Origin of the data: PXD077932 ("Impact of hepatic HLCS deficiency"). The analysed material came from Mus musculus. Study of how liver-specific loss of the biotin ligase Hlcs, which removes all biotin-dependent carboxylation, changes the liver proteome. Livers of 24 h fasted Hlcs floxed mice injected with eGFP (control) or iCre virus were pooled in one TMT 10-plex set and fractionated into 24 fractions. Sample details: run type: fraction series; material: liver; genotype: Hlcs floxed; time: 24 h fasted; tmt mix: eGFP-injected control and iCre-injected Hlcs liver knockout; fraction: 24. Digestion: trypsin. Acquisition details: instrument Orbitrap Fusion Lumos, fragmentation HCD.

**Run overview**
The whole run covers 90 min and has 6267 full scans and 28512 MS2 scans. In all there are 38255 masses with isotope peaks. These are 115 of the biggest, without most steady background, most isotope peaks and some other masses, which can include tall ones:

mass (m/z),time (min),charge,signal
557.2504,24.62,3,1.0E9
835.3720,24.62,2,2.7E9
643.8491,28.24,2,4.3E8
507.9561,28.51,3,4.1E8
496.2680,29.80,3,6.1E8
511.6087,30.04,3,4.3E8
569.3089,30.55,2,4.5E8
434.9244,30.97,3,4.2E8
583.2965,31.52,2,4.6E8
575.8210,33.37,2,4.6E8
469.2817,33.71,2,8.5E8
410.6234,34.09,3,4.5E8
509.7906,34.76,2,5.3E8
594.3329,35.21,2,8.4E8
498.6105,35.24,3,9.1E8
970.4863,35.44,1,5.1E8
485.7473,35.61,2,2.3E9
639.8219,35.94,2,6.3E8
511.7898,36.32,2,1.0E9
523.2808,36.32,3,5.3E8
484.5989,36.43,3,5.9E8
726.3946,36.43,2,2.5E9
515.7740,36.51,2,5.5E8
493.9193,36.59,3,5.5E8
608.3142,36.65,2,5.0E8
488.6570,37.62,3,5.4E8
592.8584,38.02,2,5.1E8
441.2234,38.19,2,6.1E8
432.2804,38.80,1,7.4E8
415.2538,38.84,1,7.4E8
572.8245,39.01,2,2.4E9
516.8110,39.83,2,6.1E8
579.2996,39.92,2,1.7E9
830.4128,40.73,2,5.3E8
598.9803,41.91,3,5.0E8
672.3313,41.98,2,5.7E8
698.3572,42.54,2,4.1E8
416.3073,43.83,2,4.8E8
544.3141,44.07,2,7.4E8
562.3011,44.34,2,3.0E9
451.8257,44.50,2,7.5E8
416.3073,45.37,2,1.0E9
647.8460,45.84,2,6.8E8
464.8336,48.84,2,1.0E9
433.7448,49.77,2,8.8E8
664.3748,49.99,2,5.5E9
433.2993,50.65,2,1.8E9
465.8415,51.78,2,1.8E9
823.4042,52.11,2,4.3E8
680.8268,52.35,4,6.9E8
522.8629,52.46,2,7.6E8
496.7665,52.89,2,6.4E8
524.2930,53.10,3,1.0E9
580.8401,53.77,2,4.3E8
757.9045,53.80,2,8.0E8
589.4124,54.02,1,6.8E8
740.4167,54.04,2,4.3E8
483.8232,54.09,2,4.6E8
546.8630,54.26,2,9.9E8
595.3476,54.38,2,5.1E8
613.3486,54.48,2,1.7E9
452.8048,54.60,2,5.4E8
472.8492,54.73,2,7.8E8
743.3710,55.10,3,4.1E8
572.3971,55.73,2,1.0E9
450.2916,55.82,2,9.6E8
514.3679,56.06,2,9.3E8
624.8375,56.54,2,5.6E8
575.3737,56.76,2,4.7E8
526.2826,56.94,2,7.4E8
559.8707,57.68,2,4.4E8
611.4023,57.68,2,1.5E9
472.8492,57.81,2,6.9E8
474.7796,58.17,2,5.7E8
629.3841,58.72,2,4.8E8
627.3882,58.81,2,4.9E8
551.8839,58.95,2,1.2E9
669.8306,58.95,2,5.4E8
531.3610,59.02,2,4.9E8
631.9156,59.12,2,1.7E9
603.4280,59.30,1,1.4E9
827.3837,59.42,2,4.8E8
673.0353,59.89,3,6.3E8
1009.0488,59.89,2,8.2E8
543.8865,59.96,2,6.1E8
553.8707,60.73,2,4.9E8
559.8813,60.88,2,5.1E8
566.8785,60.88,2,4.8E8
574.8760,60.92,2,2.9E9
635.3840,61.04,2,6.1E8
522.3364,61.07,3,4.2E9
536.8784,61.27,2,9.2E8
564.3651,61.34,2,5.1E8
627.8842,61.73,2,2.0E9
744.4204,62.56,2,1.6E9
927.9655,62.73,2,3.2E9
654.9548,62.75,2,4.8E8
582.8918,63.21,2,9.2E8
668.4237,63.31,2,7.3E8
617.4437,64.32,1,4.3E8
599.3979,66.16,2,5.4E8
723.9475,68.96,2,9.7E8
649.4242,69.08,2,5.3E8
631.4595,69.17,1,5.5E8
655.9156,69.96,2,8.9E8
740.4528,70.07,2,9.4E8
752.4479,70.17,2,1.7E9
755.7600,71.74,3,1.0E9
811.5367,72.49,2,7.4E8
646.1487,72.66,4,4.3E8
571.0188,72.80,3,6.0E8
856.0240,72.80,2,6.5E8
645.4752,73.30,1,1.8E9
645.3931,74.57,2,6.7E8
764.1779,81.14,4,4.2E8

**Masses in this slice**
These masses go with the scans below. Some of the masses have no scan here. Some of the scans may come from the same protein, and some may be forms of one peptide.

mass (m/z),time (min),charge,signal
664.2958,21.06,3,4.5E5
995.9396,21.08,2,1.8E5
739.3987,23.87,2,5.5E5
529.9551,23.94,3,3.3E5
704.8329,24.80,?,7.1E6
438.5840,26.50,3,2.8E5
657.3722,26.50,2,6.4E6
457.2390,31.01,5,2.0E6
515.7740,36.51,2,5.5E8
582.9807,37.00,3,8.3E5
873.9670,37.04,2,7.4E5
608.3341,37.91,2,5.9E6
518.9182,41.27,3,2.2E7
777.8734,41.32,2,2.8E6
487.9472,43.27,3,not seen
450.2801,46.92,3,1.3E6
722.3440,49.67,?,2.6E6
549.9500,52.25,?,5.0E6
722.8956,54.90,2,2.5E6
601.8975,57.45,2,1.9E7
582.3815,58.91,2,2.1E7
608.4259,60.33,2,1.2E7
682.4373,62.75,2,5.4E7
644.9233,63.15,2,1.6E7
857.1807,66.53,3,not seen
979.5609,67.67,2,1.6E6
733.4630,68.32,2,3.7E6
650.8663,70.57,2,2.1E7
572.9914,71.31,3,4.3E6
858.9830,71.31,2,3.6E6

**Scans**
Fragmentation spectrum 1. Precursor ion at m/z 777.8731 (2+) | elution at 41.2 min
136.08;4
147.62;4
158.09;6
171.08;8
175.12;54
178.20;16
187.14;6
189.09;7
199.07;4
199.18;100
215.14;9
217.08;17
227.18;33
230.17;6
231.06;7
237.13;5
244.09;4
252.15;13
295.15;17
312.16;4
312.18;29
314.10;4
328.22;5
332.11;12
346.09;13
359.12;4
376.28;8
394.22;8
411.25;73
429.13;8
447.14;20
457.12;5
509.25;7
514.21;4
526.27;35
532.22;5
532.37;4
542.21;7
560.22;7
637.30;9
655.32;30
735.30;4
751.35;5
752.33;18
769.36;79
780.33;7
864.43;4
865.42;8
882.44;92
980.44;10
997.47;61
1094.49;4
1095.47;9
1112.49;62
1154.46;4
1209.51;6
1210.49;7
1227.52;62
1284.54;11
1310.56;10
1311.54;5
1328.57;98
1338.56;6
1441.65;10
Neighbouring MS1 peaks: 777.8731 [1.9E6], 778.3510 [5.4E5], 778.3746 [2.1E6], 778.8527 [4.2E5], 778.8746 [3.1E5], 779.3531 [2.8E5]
Assigned peaks: y1 +R (175.12) | y2 +H (312.18) | y3 +V (411.25) | y4 +D (526.27) | y5 +E (655.32) | y6 +N (769.36) | y7 +L (882.44) | y8 +D (997.47) | y9 +D (1112.49) | y10 +D (1227.52) | y11 +T (1328.57) | y12 +L (1441.65) | b2 +LL (227.18) | b3 +T (328.22) | y1-NH3 (158.09) | y2-NH3 (295.15) | y3-NH3 (394.22) | y4-NH3 (509.25) | y5-H2O (637.30) | y6-H2O (751.35) | y6-NH3 (752.33) | y7-H2O (864.43) | y7-NH3 (865.42) | y8-NH3 (980.44) | y9-H2O (1094.49) | y9-NH3 (1095.47) | y10-H2O (1209.51) | y10-NH3 (1210.49) | y11-H2O (1310.56) | y11-NH3 (1311.54) | a2 (199.18) | int LT-CO (187.14) | int TD-CO (189.09) | int TD-H2O (199.07) | int LT (215.14) | int TD (217.08) | int DD (231.06) | int VH (237.13) | int NE (244.09) | int TDD-H2O (314.10) | int TDD (332.11) | int DDD (346.09) | int NED (359.12) | int TDDD (447.14)
Plausible peptides:
1) LLTDDDLNEDVHR - 99%
Protein: Cytochrome P450 7B1 (Cyp7b1, Q60991)

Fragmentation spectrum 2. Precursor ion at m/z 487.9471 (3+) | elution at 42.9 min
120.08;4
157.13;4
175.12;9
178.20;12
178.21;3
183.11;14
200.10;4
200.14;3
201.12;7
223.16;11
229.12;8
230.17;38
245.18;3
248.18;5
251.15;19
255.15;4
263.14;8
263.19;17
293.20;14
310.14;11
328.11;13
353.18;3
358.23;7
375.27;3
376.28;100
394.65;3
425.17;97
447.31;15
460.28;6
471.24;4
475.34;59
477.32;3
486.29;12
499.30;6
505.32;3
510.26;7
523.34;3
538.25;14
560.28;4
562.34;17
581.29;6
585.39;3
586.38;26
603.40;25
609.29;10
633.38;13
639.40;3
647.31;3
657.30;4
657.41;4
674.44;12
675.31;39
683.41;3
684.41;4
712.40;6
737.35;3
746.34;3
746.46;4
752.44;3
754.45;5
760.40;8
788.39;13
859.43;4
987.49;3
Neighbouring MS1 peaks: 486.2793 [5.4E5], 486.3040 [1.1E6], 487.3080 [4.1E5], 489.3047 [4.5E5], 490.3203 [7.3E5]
Assigned peaks: y1 +K(+229.16) (376.28) | y2 +V (475.34) | y3 +Q (603.40) | y4 +A (674.44) | b2 +HL (251.15) | b5 +PPD (560.28) | b6 +D (675.31) | b7 +L (788.39) | b8 +A (859.43) | b9 +Q (987.49) | y3-H2O (585.39) | y3-NH3 (586.38) | y4-NH3 (657.41) | b6-H2O (657.30) | a2 (223.16) | a6 (647.31) | a7 (760.40) | int AQ (200.10) | int DL-CO (201.12) | int DL (229.12) | int PPD (310.14) | int PDD (328.11) | int PPDD (425.17) | int PPDDL (538.25) | int PPDDLA (609.29) | whole tag (230.17)
Plausible peptides:
1) HLPPDDLAQVK(+229.16) - 99%
Protein: Beta-ureidopropionase (Upb1, Q8VC97)

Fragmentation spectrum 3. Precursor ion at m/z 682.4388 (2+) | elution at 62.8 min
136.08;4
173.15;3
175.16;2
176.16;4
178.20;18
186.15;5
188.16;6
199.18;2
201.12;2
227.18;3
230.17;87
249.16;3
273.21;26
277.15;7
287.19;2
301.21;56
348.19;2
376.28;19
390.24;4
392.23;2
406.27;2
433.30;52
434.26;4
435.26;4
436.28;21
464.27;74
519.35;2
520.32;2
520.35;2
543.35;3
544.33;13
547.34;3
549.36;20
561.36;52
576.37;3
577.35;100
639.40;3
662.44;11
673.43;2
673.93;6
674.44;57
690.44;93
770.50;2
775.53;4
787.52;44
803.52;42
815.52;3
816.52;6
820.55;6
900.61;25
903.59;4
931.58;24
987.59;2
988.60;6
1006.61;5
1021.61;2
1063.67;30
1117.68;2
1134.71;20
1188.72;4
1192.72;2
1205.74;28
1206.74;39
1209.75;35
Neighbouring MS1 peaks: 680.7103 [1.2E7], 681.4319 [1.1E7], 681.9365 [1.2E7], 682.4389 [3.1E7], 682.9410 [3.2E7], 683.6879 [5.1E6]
Assigned peaks: y1 +K(+229.16) (376.28) | y2 +G (433.30) | y3 +Q (561.36) | y4 +L (674.44) | y5 +L (787.52) | y6 +L (900.61) | y7 +Y (1063.67) | b1 +(+229.16)-A (301.21) | b2 +Y (464.27) | b3 +L (577.35) | b4 +L (690.44) | b5 +L (803.52) | b6 +Q (931.58) | b7 +G (988.60) | y3-H2O (543.35) | y3-NH3 (544.33) | y5-NH3 (770.50) | a1 (273.21) | a2 (436.28) | a3 (549.36) | a4 (662.44) | a5 (775.53) | a6 (903.59) | precursor-H2O++ (673.43) | precursor-NH3++ (673.93) | int LL-CO (199.18) | int LL (227.18) | int YL-CO (249.16) | int YL (277.15) | int YLL (390.24) | immonium Y (136.08) | whole tag (230.17)
Plausible peptides:
1) (+229.16)-AYLLLQGK(+229.16) - 99%
Protein: Cytochrome P450 7B1 (Cyp7b1, Q60991)

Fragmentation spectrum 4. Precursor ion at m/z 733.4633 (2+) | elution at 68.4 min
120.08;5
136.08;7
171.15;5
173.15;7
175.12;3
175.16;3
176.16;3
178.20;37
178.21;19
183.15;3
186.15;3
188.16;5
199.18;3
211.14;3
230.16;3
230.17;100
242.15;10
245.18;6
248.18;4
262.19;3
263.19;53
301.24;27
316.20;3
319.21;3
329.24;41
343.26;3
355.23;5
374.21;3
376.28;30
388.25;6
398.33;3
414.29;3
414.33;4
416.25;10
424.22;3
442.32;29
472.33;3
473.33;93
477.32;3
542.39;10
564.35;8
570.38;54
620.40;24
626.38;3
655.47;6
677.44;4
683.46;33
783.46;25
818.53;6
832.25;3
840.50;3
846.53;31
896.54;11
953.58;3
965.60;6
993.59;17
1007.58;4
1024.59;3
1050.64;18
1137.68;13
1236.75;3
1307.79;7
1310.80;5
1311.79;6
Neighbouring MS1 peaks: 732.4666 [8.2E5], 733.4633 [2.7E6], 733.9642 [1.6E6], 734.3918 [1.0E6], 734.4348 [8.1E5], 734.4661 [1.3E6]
Assigned peaks: y1 +K(+229.16) (376.28) | y2 +P (473.33) | y3 +F (620.40) | y4 +Y (783.46) | y5 +I (896.54) | y6 +Q (1024.59) | y7 +I (1137.68) | b1 +(+229.16)-V (329.24) | b2 +I (442.32) | b3 +Q (570.38) | b4 +I (683.46) | b5 +Y (846.53) | b6 +F (993.59) | y6-NH3 (1007.58) | a1 (301.24) | a2 (414.33) | a3 (542.39) | a4 (655.47) | a5 (818.53) | a6 (965.60) | int IQ (242.15) | int IQI (355.23) | int IYF (424.22) | immonium F (120.08) | immonium Y (136.08) | whole tag (230.17)
Plausible peptides:
1) (+229.16)-VIQIYFPK(+229.16) - 99%
Protein: Small ribosomal subunit protein mS22 (Mrps22, Q9CXW2)
Looks chimeric with: (+229.16)-WPLYLSTK(+229.16), 2+, precursor 733.44. Ions: y2 (477.32) | y3 (564.35) | b3 (626.38) | y4 (677.44) | y5 (840.50) | y6 (953.58) | y7 (1050.64)

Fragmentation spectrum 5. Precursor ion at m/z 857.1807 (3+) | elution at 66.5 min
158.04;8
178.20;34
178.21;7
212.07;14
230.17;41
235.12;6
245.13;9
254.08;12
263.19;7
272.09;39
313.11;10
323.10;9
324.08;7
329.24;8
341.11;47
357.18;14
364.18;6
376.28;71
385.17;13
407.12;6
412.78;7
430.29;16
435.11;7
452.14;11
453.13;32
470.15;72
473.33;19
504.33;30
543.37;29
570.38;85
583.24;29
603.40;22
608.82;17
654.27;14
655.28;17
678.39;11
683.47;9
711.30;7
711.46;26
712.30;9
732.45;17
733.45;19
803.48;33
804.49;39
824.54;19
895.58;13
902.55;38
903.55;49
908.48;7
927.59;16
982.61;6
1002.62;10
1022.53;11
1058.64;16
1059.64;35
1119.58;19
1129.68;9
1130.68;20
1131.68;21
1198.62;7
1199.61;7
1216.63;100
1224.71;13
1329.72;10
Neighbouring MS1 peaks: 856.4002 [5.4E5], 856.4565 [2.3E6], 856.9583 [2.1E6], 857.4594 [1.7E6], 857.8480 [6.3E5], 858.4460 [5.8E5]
Assigned peaks: y1 +K(+229.16) (376.28) | y2 +P (473.33) | y3 +P (570.38) | y4 +I (683.47) | y6 +PF (927.59) | b1 +(+229.16)-V (329.24) | b2 +T (430.29) | b3 +I (543.37) | b5 +PA (711.46) | b6 +L (824.54) | b7 +A (895.58) | b8 +S (982.61) | b10 +QN (1224.71) | whole tag (230.17)
Plausible peptides:
1) (+229.16)-VTIPALASQNPAIHPFIPPK(+229.16) - 99%
Protein: APOBEC1 complementation factor (A1cf, Q5YD48)

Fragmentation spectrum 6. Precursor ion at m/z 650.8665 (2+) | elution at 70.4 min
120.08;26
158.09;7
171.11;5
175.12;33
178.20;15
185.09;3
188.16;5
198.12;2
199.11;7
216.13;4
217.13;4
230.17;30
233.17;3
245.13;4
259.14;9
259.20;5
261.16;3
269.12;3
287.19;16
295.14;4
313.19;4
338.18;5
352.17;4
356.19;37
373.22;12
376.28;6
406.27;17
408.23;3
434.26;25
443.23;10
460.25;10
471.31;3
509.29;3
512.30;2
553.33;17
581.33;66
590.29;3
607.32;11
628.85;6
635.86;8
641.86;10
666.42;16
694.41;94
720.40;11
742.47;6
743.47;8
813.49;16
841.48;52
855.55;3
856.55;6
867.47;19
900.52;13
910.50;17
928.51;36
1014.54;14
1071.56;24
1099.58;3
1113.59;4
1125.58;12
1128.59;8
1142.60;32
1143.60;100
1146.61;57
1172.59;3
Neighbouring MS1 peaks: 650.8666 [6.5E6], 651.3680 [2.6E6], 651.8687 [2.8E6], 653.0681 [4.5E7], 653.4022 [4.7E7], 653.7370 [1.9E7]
Assigned peaks: y1 +R (175.12) | y3 +PT (373.22) | y4 +S (460.25) | y5 +F (607.32) | y6 +L (720.40) | y7 +F (867.47) | y8 +F (1014.54) | b1 +(+229.16)-G (287.19) | b2 +F (434.26) | b3 +F (581.33) | b4 +L (694.41) | b5 +F (841.48) | b6 +S (928.51) | y1-NH3 (158.09) | y2-NH3 (259.14) | y3-NH3 (356.19) | y4-NH3 (443.23) | y5-NH3 (590.29) | b6-H2O (910.50) | a1 (259.20) | a2 (406.27) | a3 (553.33) | a4 (666.42) | a5 (813.49) | a6 (900.52) | precursor-H2O++ (641.86) | int PT-CO (171.11) | int SP (185.09) | int PT (199.11) | int FL-CO (233.17) | int FL (261.16) | int FF (295.14) | int FFL (408.23) | immonium F (120.08) | whole tag (230.17)
Plausible peptides:
1) (+229.16)-GFFLFSPTR - 99%
Protein: Cytochrome P450 4A14 (Cyp4a14, O35728)

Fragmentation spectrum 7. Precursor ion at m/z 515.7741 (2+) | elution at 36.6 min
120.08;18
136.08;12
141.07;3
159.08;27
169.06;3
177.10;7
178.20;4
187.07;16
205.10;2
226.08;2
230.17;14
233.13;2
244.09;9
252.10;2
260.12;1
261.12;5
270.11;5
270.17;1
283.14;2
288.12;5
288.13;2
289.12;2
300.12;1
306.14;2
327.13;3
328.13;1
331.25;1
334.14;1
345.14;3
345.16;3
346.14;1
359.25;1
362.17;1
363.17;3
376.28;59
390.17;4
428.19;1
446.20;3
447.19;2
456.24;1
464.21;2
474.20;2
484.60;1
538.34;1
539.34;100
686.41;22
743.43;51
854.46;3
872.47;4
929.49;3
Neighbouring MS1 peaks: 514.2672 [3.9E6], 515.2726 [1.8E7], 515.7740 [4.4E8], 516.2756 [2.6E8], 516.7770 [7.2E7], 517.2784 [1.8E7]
Assigned peaks: no assignments
Plausible peptides: unassigned

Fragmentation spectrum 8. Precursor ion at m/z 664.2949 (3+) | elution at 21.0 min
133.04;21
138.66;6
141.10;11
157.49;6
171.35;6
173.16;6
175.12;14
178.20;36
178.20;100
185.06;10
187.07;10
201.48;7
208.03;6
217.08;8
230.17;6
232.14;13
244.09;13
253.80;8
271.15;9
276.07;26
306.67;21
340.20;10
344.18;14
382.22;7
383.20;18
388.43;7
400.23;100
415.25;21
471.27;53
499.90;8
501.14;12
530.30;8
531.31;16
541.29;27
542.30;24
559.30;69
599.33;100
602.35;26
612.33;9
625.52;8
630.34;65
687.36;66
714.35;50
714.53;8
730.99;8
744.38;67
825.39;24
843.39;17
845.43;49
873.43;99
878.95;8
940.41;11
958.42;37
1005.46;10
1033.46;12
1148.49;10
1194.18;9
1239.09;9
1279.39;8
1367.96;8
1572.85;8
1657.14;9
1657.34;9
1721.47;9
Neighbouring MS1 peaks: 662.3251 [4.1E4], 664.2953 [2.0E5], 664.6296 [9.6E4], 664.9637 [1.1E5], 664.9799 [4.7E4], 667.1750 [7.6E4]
Assigned peaks: y1 +R (175.12) | y2 +G (232.14) | y4 +PA (400.23) | y5 +A (471.27) | y6 +A (542.30) | y7 +G (599.33) | y8 +D (714.35) | y9 +E (843.39) | y10 +D (958.42) | b3 +(+229.16)-GGA (415.25) | b5 +GS (559.30) | b6 +A (630.34) | b7 +G (687.36) | b8 +G (744.38) | b9 +E (873.43) | b10 +C(+57.02) (1033.46) | b11 +D (1148.49) | y4-H2O (382.22) | y4-NH3 (383.20) | y9-H2O (825.39) | y10-H2O (940.41) | b5-H2O (541.29) | b6-H2O (612.33) | a5 (531.31) | a6 (602.35) | a9 (845.43) | a10 (1005.46) | int GE (187.07) | int GGE (244.09) | int C(+57.02)D (276.07) | immonium C(cam) (133.04) | whole tag (230.17)
Plausible peptides:
1) (+229.16)-GGAGSAGGEC(+57.02)DEDGAAPAGR - 99%
Protein: Uncharacterized protein FAM241A (Fam241a, Q9CZL2)

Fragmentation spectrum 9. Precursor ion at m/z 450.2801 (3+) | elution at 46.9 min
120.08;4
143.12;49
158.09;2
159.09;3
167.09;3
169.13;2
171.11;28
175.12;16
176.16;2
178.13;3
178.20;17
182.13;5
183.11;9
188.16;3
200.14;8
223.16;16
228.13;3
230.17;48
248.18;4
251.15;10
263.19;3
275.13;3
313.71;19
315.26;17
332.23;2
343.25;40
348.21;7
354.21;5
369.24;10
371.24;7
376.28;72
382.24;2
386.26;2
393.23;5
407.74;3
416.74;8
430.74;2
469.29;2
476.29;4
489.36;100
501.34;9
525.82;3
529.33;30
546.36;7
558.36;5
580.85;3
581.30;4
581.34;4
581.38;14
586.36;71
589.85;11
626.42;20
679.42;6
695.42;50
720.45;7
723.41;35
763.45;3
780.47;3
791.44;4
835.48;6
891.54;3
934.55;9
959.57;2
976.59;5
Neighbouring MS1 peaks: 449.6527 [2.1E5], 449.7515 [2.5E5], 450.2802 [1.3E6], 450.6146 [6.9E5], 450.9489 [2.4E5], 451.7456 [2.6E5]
Assigned peaks: y1 +K(+229.16) (376.28) | y2 +L (489.36) | y3 +H (626.42) | y3++ (313.71) | y4++ +H (382.24) | b1 +(+229.16)-L (343.25) | b2 +W (529.33) | b3 +G (586.36) | b4 +H (723.41) | b5++ +H (430.74) | a1 (315.26) | a2 (501.34) | a3 (558.36) | a4 (695.42) | int HL-CO (223.16) | int HL (251.15) | int HH (275.13) | immonium W (159.09) | whole tag (230.17)
Plausible peptides:
1) (+229.16)-LWGHHLK(+229.16) - 99%
Protein: Cytochrome P450 4A14 (Cyp4a14, O35728)

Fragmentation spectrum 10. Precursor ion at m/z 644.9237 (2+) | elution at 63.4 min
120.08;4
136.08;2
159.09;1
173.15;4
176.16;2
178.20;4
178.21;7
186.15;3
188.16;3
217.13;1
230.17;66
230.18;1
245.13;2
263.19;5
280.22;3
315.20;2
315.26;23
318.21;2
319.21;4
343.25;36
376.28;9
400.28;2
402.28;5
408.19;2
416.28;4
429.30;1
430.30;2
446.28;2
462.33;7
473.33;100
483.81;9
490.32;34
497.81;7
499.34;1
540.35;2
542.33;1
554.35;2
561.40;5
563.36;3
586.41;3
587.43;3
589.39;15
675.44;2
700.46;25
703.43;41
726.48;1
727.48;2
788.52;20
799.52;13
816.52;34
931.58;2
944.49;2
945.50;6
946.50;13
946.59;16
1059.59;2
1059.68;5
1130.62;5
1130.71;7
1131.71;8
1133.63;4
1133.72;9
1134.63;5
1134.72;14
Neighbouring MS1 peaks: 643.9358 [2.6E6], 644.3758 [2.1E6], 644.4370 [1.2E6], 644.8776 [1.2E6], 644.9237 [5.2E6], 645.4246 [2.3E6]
Assigned peaks: y1 +K(+229.16) (376.28) | y2 +P (473.33) | y3 +I (586.41) | y5 +GG (700.46) | y6 +V (799.52) | y7 +F (946.59) | b1 +(+229.16)-L (343.25) | b2 +F (490.32) | b3 +V (589.39) | b5 +GG (703.43) | b6 +I (816.52) | a1 (315.26) | a2 (462.33) | a3 (561.40) | a5 (675.44) | a6 (788.52) | immonium F (120.08) | whole tag (230.17)
Plausible peptides:
1) (+229.16)-LFVGGIPK(+229.16) - 99%
Protein: APOBEC1 complementation factor (A1cf, Q5YD48)

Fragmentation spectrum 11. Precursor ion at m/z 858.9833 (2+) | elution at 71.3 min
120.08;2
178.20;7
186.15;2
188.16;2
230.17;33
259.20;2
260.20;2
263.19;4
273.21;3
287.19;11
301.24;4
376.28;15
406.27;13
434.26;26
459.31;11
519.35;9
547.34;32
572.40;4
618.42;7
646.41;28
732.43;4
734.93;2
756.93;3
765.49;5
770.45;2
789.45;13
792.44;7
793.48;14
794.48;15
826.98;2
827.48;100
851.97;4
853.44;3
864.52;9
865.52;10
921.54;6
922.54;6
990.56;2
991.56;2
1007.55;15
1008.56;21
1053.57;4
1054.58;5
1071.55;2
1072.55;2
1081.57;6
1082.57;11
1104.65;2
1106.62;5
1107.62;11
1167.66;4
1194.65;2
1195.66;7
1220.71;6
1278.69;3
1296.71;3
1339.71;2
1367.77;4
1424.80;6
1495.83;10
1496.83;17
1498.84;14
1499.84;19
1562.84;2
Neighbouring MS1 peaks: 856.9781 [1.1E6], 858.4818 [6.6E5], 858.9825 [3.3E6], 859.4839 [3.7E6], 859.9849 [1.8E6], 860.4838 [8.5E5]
Assigned peaks: y1 +K(+229.16) (376.28) | y5 (853.44) | y7 +FA (1071.55) | b1 +(+229.16)-G (287.19) | b2 +F (434.26) | b3 +L (547.34) | b4 +V (646.41) | b5 +F (793.48) | b6 +A (864.52) | b7 +G (921.54) | b8 +C(+57.02) (1081.57) | b9 +L (1194.65) | y2-CH4SO (459.31) | y3-CH4SO (572.40) | y4-CH4SO (732.43) | y5-CH4SO (789.45) | y7-CH4SO (1007.55) | y8-CH4SO (1106.62) | a1 (259.20) | a2 (406.27) | a3 (519.35) | a4 (618.42) | a5 (765.49) | a8 (1053.57) | precursor-CH4SO++ (826.98) | immonium F (120.08) | whole tag (230.17) | b7 13C (922.54) | y7 13C (1072.55)
Plausible peptides:
1) (+229.16)-GFLVFAGC(+57.02)LM(+15.99)K(+229.16) - 99%
Protein: D-beta-hydroxybutyrate dehydrogenase, mitochondrial (Bdh1, Q80XN0)

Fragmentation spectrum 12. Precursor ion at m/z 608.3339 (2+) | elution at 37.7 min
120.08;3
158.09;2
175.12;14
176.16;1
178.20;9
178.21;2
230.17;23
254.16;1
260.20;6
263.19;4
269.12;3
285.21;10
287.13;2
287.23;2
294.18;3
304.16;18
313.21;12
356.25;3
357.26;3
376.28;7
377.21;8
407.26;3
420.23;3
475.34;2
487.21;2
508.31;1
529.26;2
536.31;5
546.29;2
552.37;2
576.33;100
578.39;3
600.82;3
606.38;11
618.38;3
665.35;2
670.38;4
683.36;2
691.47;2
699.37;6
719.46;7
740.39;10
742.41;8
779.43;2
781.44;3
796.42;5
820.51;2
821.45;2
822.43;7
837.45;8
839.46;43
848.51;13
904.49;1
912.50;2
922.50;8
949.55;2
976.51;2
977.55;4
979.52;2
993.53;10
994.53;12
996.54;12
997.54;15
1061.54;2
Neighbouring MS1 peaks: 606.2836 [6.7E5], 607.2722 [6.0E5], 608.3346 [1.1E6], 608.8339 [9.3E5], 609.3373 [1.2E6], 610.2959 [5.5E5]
Assigned peaks: y1 +R (175.12) | y2 +E (304.16) | y4 +LE (546.29) | y6 +PV (742.41) | y7 +P (839.46) | y7++ (420.23) | b1 +(+229.16)-M(+15.99) (377.21) | b4 +PPV (670.38) | b6 +LE (912.50) | y1-NH3 (158.09) | y2-NH3 (287.13) | y4-NH3 (529.26) | y7-H2O (821.45) | y7-NH3 (822.43) | b4-CH4SO (606.38) | b5-CH4SO (719.46) | b6-CH4SO (848.51) | b7-CH4SO (977.55) | precursor-CH4SO++ (576.33) | int PPV (294.18) | int PPVL (407.26) | int PPVLE (536.31) | int PPVLEE (665.35) | whole tag (230.17)
Plausible peptides:
1) (+229.16)-M(+15.99)PPVLEER - 99%
Protein: Small ribosomal subunit protein mS22 (Mrps22, Q9CXW2)

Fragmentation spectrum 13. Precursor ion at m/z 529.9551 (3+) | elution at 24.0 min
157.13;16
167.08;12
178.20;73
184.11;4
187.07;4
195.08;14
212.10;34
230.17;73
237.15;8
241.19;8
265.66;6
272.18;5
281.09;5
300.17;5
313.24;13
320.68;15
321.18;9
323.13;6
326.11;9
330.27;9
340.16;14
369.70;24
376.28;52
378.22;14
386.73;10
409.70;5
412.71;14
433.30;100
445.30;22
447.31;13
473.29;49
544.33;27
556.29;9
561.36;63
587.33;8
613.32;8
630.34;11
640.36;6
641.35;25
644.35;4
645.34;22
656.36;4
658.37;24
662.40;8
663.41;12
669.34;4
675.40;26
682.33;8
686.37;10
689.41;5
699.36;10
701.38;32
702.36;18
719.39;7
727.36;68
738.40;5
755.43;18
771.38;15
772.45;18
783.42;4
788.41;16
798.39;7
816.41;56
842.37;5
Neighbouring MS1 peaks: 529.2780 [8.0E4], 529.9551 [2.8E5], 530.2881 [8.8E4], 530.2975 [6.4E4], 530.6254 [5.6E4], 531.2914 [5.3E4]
Assigned peaks: no assignments
Plausible peptides: no reliable match

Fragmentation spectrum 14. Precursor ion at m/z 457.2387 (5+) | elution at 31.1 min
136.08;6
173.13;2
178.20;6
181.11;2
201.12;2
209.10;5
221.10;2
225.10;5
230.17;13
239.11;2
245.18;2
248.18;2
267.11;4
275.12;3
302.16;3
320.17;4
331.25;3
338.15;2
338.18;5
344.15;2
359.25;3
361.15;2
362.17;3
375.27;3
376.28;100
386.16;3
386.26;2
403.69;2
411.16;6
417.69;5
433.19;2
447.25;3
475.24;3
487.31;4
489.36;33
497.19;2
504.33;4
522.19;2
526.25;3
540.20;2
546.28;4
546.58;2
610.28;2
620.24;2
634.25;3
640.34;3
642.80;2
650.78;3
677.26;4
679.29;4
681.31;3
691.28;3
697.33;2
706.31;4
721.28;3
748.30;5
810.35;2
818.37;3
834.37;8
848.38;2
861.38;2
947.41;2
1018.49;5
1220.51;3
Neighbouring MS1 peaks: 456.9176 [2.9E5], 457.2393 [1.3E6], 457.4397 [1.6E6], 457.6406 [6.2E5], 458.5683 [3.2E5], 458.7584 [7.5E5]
Assigned peaks: y1 +K(+229.16) (376.28) | y2 +I (489.36) | y2++ (245.18) | b2 +LS (201.12) | b3 +H (338.18) | b4 +H (475.24) | b5 +A (546.28) | b6 +C(+57.02) (706.31) | b7 +Q (834.37) | b7++ (417.69) | b9 +IA (1018.49) | b11++ +HE (642.80) | b14+++ +HTD (546.58) | y1-NH3 (359.25) | b3-H2O (320.17) | b14-H2O++ (810.35) | a2 (173.13) | a4 (447.25) | int HA-CO (181.11) | int HA (209.10) | int HT-H2O (221.10) | int SH (225.10) | int HT (239.11) | int HE (267.11) | int HH (275.12) | int AHE (338.15) | int HTDG (411.16) | int SHHA (433.19) | int HAC(+57.02)Q (497.19) | whole tag (230.17)
Plausible peptides:
1) LSHHAC(+57.02)QIAHEHTDGVIK(+229.16) - 99%
Protein: Cytochrome P450 4A14 (Cyp4a14, O35728)

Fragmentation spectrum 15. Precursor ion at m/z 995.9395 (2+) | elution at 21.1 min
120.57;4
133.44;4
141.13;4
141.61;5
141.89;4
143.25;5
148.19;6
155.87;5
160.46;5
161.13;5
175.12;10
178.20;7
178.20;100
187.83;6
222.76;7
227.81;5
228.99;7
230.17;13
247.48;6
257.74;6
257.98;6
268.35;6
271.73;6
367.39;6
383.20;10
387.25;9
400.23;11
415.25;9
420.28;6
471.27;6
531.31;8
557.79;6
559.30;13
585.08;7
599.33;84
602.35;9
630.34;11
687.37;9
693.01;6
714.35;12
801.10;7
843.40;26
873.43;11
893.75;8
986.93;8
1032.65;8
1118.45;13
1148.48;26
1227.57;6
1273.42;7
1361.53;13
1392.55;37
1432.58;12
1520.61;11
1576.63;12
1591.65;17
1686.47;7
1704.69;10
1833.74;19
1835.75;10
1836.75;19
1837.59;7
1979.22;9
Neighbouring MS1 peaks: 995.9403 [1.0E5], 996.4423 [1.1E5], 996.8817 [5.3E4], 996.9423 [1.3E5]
Same neutral mass as scan 8, at another charge and at about the same time. The peaks in common include that scan's b9, b11, y1, y4, y5, y7, y8 and y9.
Assigned peaks: y1 +R (175.12) | y4 +PAG (400.23) | y5 +A (471.27) | y7 +GA (599.33) | y8 +D (714.35) | y9 +E (843.40) | y11 +C(+57.02)D (1118.45) | y14 +GGE (1361.53) | y15 +A (1432.58) | y17 +GS (1576.63) | y19 +GA (1704.69) | b3 +(+229.16)-GGA (415.25) | b5 +GS (559.30) | b6 +A (630.34) | b7 +G (687.37) | b9 +GE (873.43) | b11 +C(+57.02)D (1148.48) | b13 +ED (1392.55) | b15 +GA (1520.61) | b16 +A (1591.65) | y4-NH3 (383.20) | a3 (387.25) | a5 (531.31) | a6 (602.35) | precursor-H2O++ (986.93) | whole tag (230.17)
Plausible peptides:
1) (+229.16)-GGAGSAGGEC(+57.02)DEDGAAPAGR - 99%
Protein: Uncharacterized protein FAM241A (Fam241a, Q9CZL2)

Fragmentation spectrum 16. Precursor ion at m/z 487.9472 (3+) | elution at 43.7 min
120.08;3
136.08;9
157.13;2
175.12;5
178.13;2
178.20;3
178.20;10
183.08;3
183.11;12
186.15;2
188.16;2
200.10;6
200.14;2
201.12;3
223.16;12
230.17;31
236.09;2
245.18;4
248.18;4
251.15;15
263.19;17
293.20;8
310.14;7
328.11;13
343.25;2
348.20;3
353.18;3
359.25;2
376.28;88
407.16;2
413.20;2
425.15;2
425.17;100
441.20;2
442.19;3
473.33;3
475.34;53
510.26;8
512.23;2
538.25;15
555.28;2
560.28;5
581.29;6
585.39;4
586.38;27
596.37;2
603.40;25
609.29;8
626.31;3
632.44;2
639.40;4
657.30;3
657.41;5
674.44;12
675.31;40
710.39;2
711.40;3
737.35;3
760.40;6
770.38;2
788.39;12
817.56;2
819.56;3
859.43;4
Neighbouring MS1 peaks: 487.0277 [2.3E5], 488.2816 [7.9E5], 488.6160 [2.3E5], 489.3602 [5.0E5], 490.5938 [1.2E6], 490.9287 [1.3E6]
Same precursor as scan 2. Recurring here: scan 2's b5, b6, b7, b8, y1, y2, y3 and y4.
Assigned peaks: y1 +K(+229.16) (376.28) | y2 +V (475.34) | y3 +Q (603.40) | y4 +A (674.44) | b2 +HL (251.15) | b3 +P (348.20) | b5 +PD (560.28) | b6 +D (675.31) | b7 +L (788.39) | b8 +A (859.43) | y1-NH3 (359.25) | y3-H2O (585.39) | y3-NH3 (586.38) | y4-NH3 (657.41) | b6-H2O (657.30) | b7-H2O (770.38) | a2 (223.16) | a7 (760.40) | int AQ (200.10) | int PPD (310.14) | int PDD (328.11) | int PPDD (425.17) | int PDDL (441.20) | int PDDLA (512.23) | int PPDDL (538.25) | int PPDDLA (609.29) | whole tag (230.17)
Plausible peptides:
1) HLPPDDLAQVK(+229.16) - 99%
Protein: Beta-ureidopropionase (Upb1, Q8VC97)

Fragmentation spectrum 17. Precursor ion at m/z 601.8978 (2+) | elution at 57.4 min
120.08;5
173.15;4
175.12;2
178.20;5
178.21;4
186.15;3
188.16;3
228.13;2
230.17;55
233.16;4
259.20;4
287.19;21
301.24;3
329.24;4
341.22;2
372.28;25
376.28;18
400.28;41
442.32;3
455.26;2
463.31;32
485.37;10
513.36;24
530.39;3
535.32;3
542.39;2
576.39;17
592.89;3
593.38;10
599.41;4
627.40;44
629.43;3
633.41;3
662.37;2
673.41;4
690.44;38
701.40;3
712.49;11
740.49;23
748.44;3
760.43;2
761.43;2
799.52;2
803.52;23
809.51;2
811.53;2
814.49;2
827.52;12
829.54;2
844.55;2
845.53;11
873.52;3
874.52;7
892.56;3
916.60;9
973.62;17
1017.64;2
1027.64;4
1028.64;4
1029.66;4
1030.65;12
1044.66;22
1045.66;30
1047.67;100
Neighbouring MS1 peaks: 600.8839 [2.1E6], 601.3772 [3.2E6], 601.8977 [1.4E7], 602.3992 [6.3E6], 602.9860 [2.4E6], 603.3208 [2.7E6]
Assigned peaks: y1 +K(+229.16) (376.28) | y2 +S (463.31) | y3 +L (576.39) | y4 +N (690.44) | y5 +I (803.52) | y6 +L (916.60) | b1 +(+229.16)-G (287.19) | b2 +L (400.28) | b3 +I (513.36) | b4 +N (627.40) | b5 +L (740.49) | b6 +S (827.52) | y4-NH3 (673.41) | b6-H2O (809.51) | a1 (259.20) | a2 (372.28) | a3 (485.37) | a4 (599.41) | a5 (712.49) | a6 (799.52) | precursor-H2O++ (592.89) | precursor-NH3++ (593.38) | int IN (228.13) | int LIN (341.22) | whole tag (230.17)
Plausible peptides:
1) (+229.16)-GLINLSK(+229.16) - 99%
Protein: Decorin (Dcn, P28654)

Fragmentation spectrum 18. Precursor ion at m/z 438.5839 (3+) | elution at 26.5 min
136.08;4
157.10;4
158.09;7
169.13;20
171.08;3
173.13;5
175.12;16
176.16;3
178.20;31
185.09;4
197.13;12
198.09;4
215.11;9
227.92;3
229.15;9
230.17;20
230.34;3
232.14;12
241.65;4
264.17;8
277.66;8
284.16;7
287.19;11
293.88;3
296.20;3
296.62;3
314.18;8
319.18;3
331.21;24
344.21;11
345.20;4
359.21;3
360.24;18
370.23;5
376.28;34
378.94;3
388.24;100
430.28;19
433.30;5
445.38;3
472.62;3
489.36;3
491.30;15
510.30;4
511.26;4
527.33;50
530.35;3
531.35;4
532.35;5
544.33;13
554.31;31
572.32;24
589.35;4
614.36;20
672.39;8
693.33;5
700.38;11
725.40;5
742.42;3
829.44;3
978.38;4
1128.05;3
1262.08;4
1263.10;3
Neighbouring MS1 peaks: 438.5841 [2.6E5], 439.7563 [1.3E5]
Assigned peaks: y1 +R (175.12) | y2 +G (232.14) | y3 +V (331.21) | y4 +V (430.28) | y5 +P (527.33) | y5++ (264.17) | y6 +S (614.36) | y7 +Q (742.42) | b1 +(+229.16)-G (287.19) | b2 +T (388.24) | b4 +PS (572.32) | b5 +Q (700.38) | y1-NH3 (158.09) | y2-NH3 (215.11) | y3-NH3 (314.18) | y5-NH3 (510.30) | y7-NH3 (725.40) | b2-H2O (370.23) | b4-H2O (554.31) | a2 (360.24) | a4 (544.33) | a5 (672.39) | int VG (157.10) | int PV-CO (169.13) | int PS (185.09) | int PV (197.13) | int SPV (284.16) | int PVV (296.20) | whole tag (230.17)
Plausible peptides:
1) (+229.16)-GTPSQSPVVGR - 99%
Protein: Arf-GAP domain and FG repeat-containing protein 1 (Agfg1, Q8K2K6)

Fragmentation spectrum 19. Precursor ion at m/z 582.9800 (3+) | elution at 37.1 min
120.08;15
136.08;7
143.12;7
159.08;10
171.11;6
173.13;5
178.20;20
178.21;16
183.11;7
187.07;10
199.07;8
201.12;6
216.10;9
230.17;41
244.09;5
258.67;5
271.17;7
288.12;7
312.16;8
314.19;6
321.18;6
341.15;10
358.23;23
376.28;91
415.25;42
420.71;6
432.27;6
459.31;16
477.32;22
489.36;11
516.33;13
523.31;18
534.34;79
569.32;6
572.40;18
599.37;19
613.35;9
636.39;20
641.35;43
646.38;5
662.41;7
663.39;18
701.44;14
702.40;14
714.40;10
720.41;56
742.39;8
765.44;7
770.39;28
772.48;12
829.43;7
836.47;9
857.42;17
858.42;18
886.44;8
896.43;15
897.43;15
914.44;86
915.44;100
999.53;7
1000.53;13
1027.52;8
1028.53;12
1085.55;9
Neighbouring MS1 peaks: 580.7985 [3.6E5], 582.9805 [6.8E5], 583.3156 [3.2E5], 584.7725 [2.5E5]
Assigned peaks: y1 +K(+229.16) (376.28) | y2 +T (477.32) | y3 +G (534.34) | y4 +E (663.39) | y5 +G (720.41) | b1 +(+229.16)-Q (358.23) | b2 +G (415.25) | b4 +PE (641.35) | b5 +E (770.39) | b6 +S (857.42) | b7 +G (914.44) | b8 +L (1027.52) | y2-H2O (459.31) | y3-H2O (516.33) | y3-H2O++ (258.67) | y5-H2O (702.40) | b7-H2O (896.43) | a4 (613.35) | a5 (742.39) | a6 (829.43) | a7 (886.44) | a8 (999.53) | int GL-CO (143.12) | int GT (159.08) | int GL (171.11) | int GE (187.07) | int GEG (244.09) | int EGT (288.12) | whole tag (230.17) | b6 13C (858.42) | b7-H2O 13C (897.43) | b7 13C (915.44)
Plausible peptides:
1) (+229.16)-QGPEESGLGEGTK(+229.16) - 99%
Protein: Unconventional myosin-XVIIIa (Myo18a, Q9JMH9)

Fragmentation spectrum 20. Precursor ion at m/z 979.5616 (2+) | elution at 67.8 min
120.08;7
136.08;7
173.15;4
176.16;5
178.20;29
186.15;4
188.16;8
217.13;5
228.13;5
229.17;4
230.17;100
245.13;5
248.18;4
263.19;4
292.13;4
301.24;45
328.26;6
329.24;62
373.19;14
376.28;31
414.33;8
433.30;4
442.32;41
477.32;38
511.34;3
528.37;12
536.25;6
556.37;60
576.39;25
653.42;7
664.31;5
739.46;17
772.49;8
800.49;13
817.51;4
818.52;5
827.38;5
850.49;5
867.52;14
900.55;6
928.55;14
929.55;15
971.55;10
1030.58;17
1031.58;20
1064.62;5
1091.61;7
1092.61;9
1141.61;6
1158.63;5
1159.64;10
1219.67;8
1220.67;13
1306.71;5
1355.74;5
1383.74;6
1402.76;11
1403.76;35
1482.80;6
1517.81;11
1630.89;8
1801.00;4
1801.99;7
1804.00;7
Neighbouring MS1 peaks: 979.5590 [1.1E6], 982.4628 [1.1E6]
Assigned peaks: y1 +K(+229.16) (376.28) | y2 +T (477.32) | y3 +V (576.39) | y4 +Y (739.46) | y5 +Q (867.52) | y6 +Y (1030.58) | y7 +Q (1158.63) | y9 +PF (1402.76) | b1 +(+229.16)-V (329.24) | b2 +L (442.32) | b3 +N (556.37) | b4 +P (653.42) | b5 +F (800.49) | b6 +Q (928.55) | b7 +Y (1091.61) | b8 +Q (1219.67) | y5-NH3 (850.49) | y7-NH3 (1141.61) | a1 (301.24) | a2 (414.33) | a3 (528.37) | a5 (772.49) | a6 (900.55) | int PF-CO (217.13) | int LN (228.13) | int PF (245.13) | int QY (292.13) | int PFQ (373.19) | int PFQY (536.25) | int PFQYQ (664.31) | int PFQYQY (827.38) | immonium F (120.08) | immonium Y (136.08) | whole tag (230.17) | b6 13C (929.55) | y6 13C (1031.58) | b7 13C (1092.61)
Plausible peptides:
1) (+229.16)-VLNPFQYQYVTK(+229.16) - 99%
Protein: Cytochrome P450 7B1 (Cyp7b1, Q60991)

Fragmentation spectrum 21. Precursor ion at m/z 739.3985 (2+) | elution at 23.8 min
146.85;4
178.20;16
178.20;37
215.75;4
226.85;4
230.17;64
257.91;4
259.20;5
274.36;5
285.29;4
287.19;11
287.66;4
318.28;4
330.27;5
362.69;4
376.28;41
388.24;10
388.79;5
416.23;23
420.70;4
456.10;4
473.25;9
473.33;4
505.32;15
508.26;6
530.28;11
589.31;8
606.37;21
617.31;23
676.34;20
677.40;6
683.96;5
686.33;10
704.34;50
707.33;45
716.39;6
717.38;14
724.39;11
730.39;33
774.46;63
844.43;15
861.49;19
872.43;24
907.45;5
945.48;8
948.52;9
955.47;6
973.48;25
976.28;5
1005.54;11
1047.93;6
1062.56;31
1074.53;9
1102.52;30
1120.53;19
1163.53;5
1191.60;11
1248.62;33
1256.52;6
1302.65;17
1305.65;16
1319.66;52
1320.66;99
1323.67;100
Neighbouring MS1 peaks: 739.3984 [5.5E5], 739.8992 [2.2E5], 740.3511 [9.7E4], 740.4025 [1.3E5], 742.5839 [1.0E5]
Assigned peaks: y1 +K(+229.16) (376.28) | y2 +E (505.32) | y3 +T (606.37) | y4 +A (677.40) | y5 +P (774.46) | y6 +S (861.49) | y7 +S (948.52) | y8 +G (1005.54) | y9 +G (1062.56) | y10 +E (1191.60) | b1 +(+229.16)-G (287.19) | b2 +E (416.23) | b3 +G (473.25) | b4 +G (530.28) | b5 +S (617.31) | b6 +S (704.34) | b8 +PA (872.43) | b9 +T (973.48) | b10 +E (1102.52) | b6-H2O (686.33) | b9-H2O (955.47) | a1 (259.20) | a2 (388.24) | a5 (589.31) | a6 (676.34) | a8 (844.43) | a9 (945.48) | a10 (1074.53) | precursor-H2O++ (730.39) | whole tag (230.17)
Plausible peptides:
1) (+229.16)-GEGGSSPATEK(+229.16) - 99%
Protein: Protein ITPRID2 (Itprid2, Q922B9)

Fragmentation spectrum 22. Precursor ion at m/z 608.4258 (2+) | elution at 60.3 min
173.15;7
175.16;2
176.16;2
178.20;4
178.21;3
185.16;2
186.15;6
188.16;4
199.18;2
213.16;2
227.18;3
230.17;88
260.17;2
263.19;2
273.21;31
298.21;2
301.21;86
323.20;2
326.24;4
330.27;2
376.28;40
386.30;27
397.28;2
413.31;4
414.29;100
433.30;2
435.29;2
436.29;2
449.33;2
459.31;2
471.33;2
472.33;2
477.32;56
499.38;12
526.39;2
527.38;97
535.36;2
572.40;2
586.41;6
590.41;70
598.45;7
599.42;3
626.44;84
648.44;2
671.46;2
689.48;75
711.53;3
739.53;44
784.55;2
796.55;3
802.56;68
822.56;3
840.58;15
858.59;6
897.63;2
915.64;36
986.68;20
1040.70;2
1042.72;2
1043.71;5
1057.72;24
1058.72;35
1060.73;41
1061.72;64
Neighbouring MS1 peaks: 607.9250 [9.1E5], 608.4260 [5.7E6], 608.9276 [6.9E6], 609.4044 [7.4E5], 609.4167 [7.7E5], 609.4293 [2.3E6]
Assigned peaks: no assignments
Plausible peptides: no reliable match

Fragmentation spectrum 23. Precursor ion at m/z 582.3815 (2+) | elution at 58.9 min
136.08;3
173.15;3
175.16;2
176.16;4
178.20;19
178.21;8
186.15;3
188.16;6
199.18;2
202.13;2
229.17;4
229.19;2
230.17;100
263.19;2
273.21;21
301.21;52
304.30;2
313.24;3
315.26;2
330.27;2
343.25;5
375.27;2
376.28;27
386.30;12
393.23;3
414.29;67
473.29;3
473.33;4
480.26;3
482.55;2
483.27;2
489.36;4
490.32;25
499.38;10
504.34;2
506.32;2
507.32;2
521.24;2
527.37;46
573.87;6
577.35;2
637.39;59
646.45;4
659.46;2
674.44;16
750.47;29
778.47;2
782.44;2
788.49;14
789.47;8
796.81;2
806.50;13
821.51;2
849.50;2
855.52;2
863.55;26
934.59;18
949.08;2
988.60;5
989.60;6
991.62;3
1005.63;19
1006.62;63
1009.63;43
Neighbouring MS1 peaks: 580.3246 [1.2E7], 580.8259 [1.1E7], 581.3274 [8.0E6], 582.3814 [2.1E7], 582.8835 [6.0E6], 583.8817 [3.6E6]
Assigned peaks: no assignments
Plausible peptides: unidentified

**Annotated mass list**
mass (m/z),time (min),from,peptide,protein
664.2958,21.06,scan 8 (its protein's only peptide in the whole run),(+229.16)-GGAGSAGGEC(+57.02)DEDGAAPAGR,Fam241a (rests on one peptide)
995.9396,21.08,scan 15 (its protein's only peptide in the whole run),(+229.16)-GGAGSAGGEC(+57.02)DEDGAAPAGR,Fam241a (rests on one peptide)
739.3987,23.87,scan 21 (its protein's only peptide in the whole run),(+229.16)-GEGGSSPATEK(+229.16),Itprid2 (rests on one peptide)
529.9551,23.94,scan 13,unassigned,-
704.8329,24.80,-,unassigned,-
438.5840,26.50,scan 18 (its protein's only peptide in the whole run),(+229.16)-GTPSQSPVVGR,Agfg1 (rests on one peptide)
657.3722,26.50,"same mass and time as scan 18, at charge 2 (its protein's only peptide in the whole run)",(+229.16)-GTPSQSPVVGR,Agfg1 (rests on one peptide)
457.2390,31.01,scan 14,LSHHAC(+57.02)QIAHEHTDGVIK(+229.16),Cyp4a14
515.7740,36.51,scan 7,unassigned,-
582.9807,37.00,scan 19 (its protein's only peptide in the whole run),(+229.16)-QGPEESGLGEGTK(+229.16),Myo18a (rests on one peptide)
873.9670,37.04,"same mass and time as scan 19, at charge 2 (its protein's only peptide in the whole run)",(+229.16)-QGPEESGLGEGTK(+229.16),Myo18a (rests on one peptide)
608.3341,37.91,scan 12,(+229.16)-M(+15.99)PPVLEER,Mrps22
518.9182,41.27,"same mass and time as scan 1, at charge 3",LLTDDDLNEDVHR,Cyp7b1
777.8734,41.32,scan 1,LLTDDDLNEDVHR,Cyp7b1
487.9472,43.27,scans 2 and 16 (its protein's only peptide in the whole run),HLPPDDLAQVK(+229.16),Upb1 (rests on one peptide)
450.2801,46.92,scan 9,(+229.16)-LWGHHLK(+229.16),Cyp4a14
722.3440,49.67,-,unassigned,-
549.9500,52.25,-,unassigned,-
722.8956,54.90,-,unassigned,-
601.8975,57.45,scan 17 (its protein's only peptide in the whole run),(+229.16)-GLINLSK(+229.16),Dcn (rests on one peptide)
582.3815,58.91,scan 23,unassigned,-
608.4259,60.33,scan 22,unassigned,-
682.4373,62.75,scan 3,(+229.16)-AYLLLQGK(+229.16),Cyp7b1
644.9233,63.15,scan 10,(+229.16)-LFVGGIPK(+229.16),A1cf
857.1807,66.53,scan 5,(+229.16)-VTIPALASQNPAIHPFIPPK(+229.16),A1cf
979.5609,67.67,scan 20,(+229.16)-VLNPFQYQYVTK(+229.16),Cyp7b1
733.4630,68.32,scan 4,(+229.16)-VIQIYFPK(+229.16),Mrps22
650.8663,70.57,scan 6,(+229.16)-GFFLFSPTR,Cyp4a14
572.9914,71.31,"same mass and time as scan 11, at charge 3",(+229.16)-GFLVFAGC(+57.02)LM(+15.99)K(+229.16),Bdh1
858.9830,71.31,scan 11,(+229.16)-GFLVFAGC(+57.02)LM(+15.99)K(+229.16),Bdh1

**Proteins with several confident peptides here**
- Scans 1, 3 and 20: 3 peptides of Cytochrome P450 7B1 (Cyp7b1, Q60991). These scans cover residues 91-102 and 126-146 of its 507 residues.
- Scans 4 and 12: 2 peptides of Small ribosomal subunit protein mS22 (Mrps22, Q9CXW2). These scans cover residues 127-134 and 191-198 of its 359 residues.
- Scans 5 and 10: 2 peptides of APOBEC1 complementation factor (A1cf, Q5YD48). These scans cover residues 138-145 and 483-502 of its 595 residues.
- Scans 6, 9 and 14: 3 peptides of Cytochrome P450 4A14 (Cyp4a14, O35728). These scans cover residues 2-10, 59-65 and 248-265 of its 507 residues.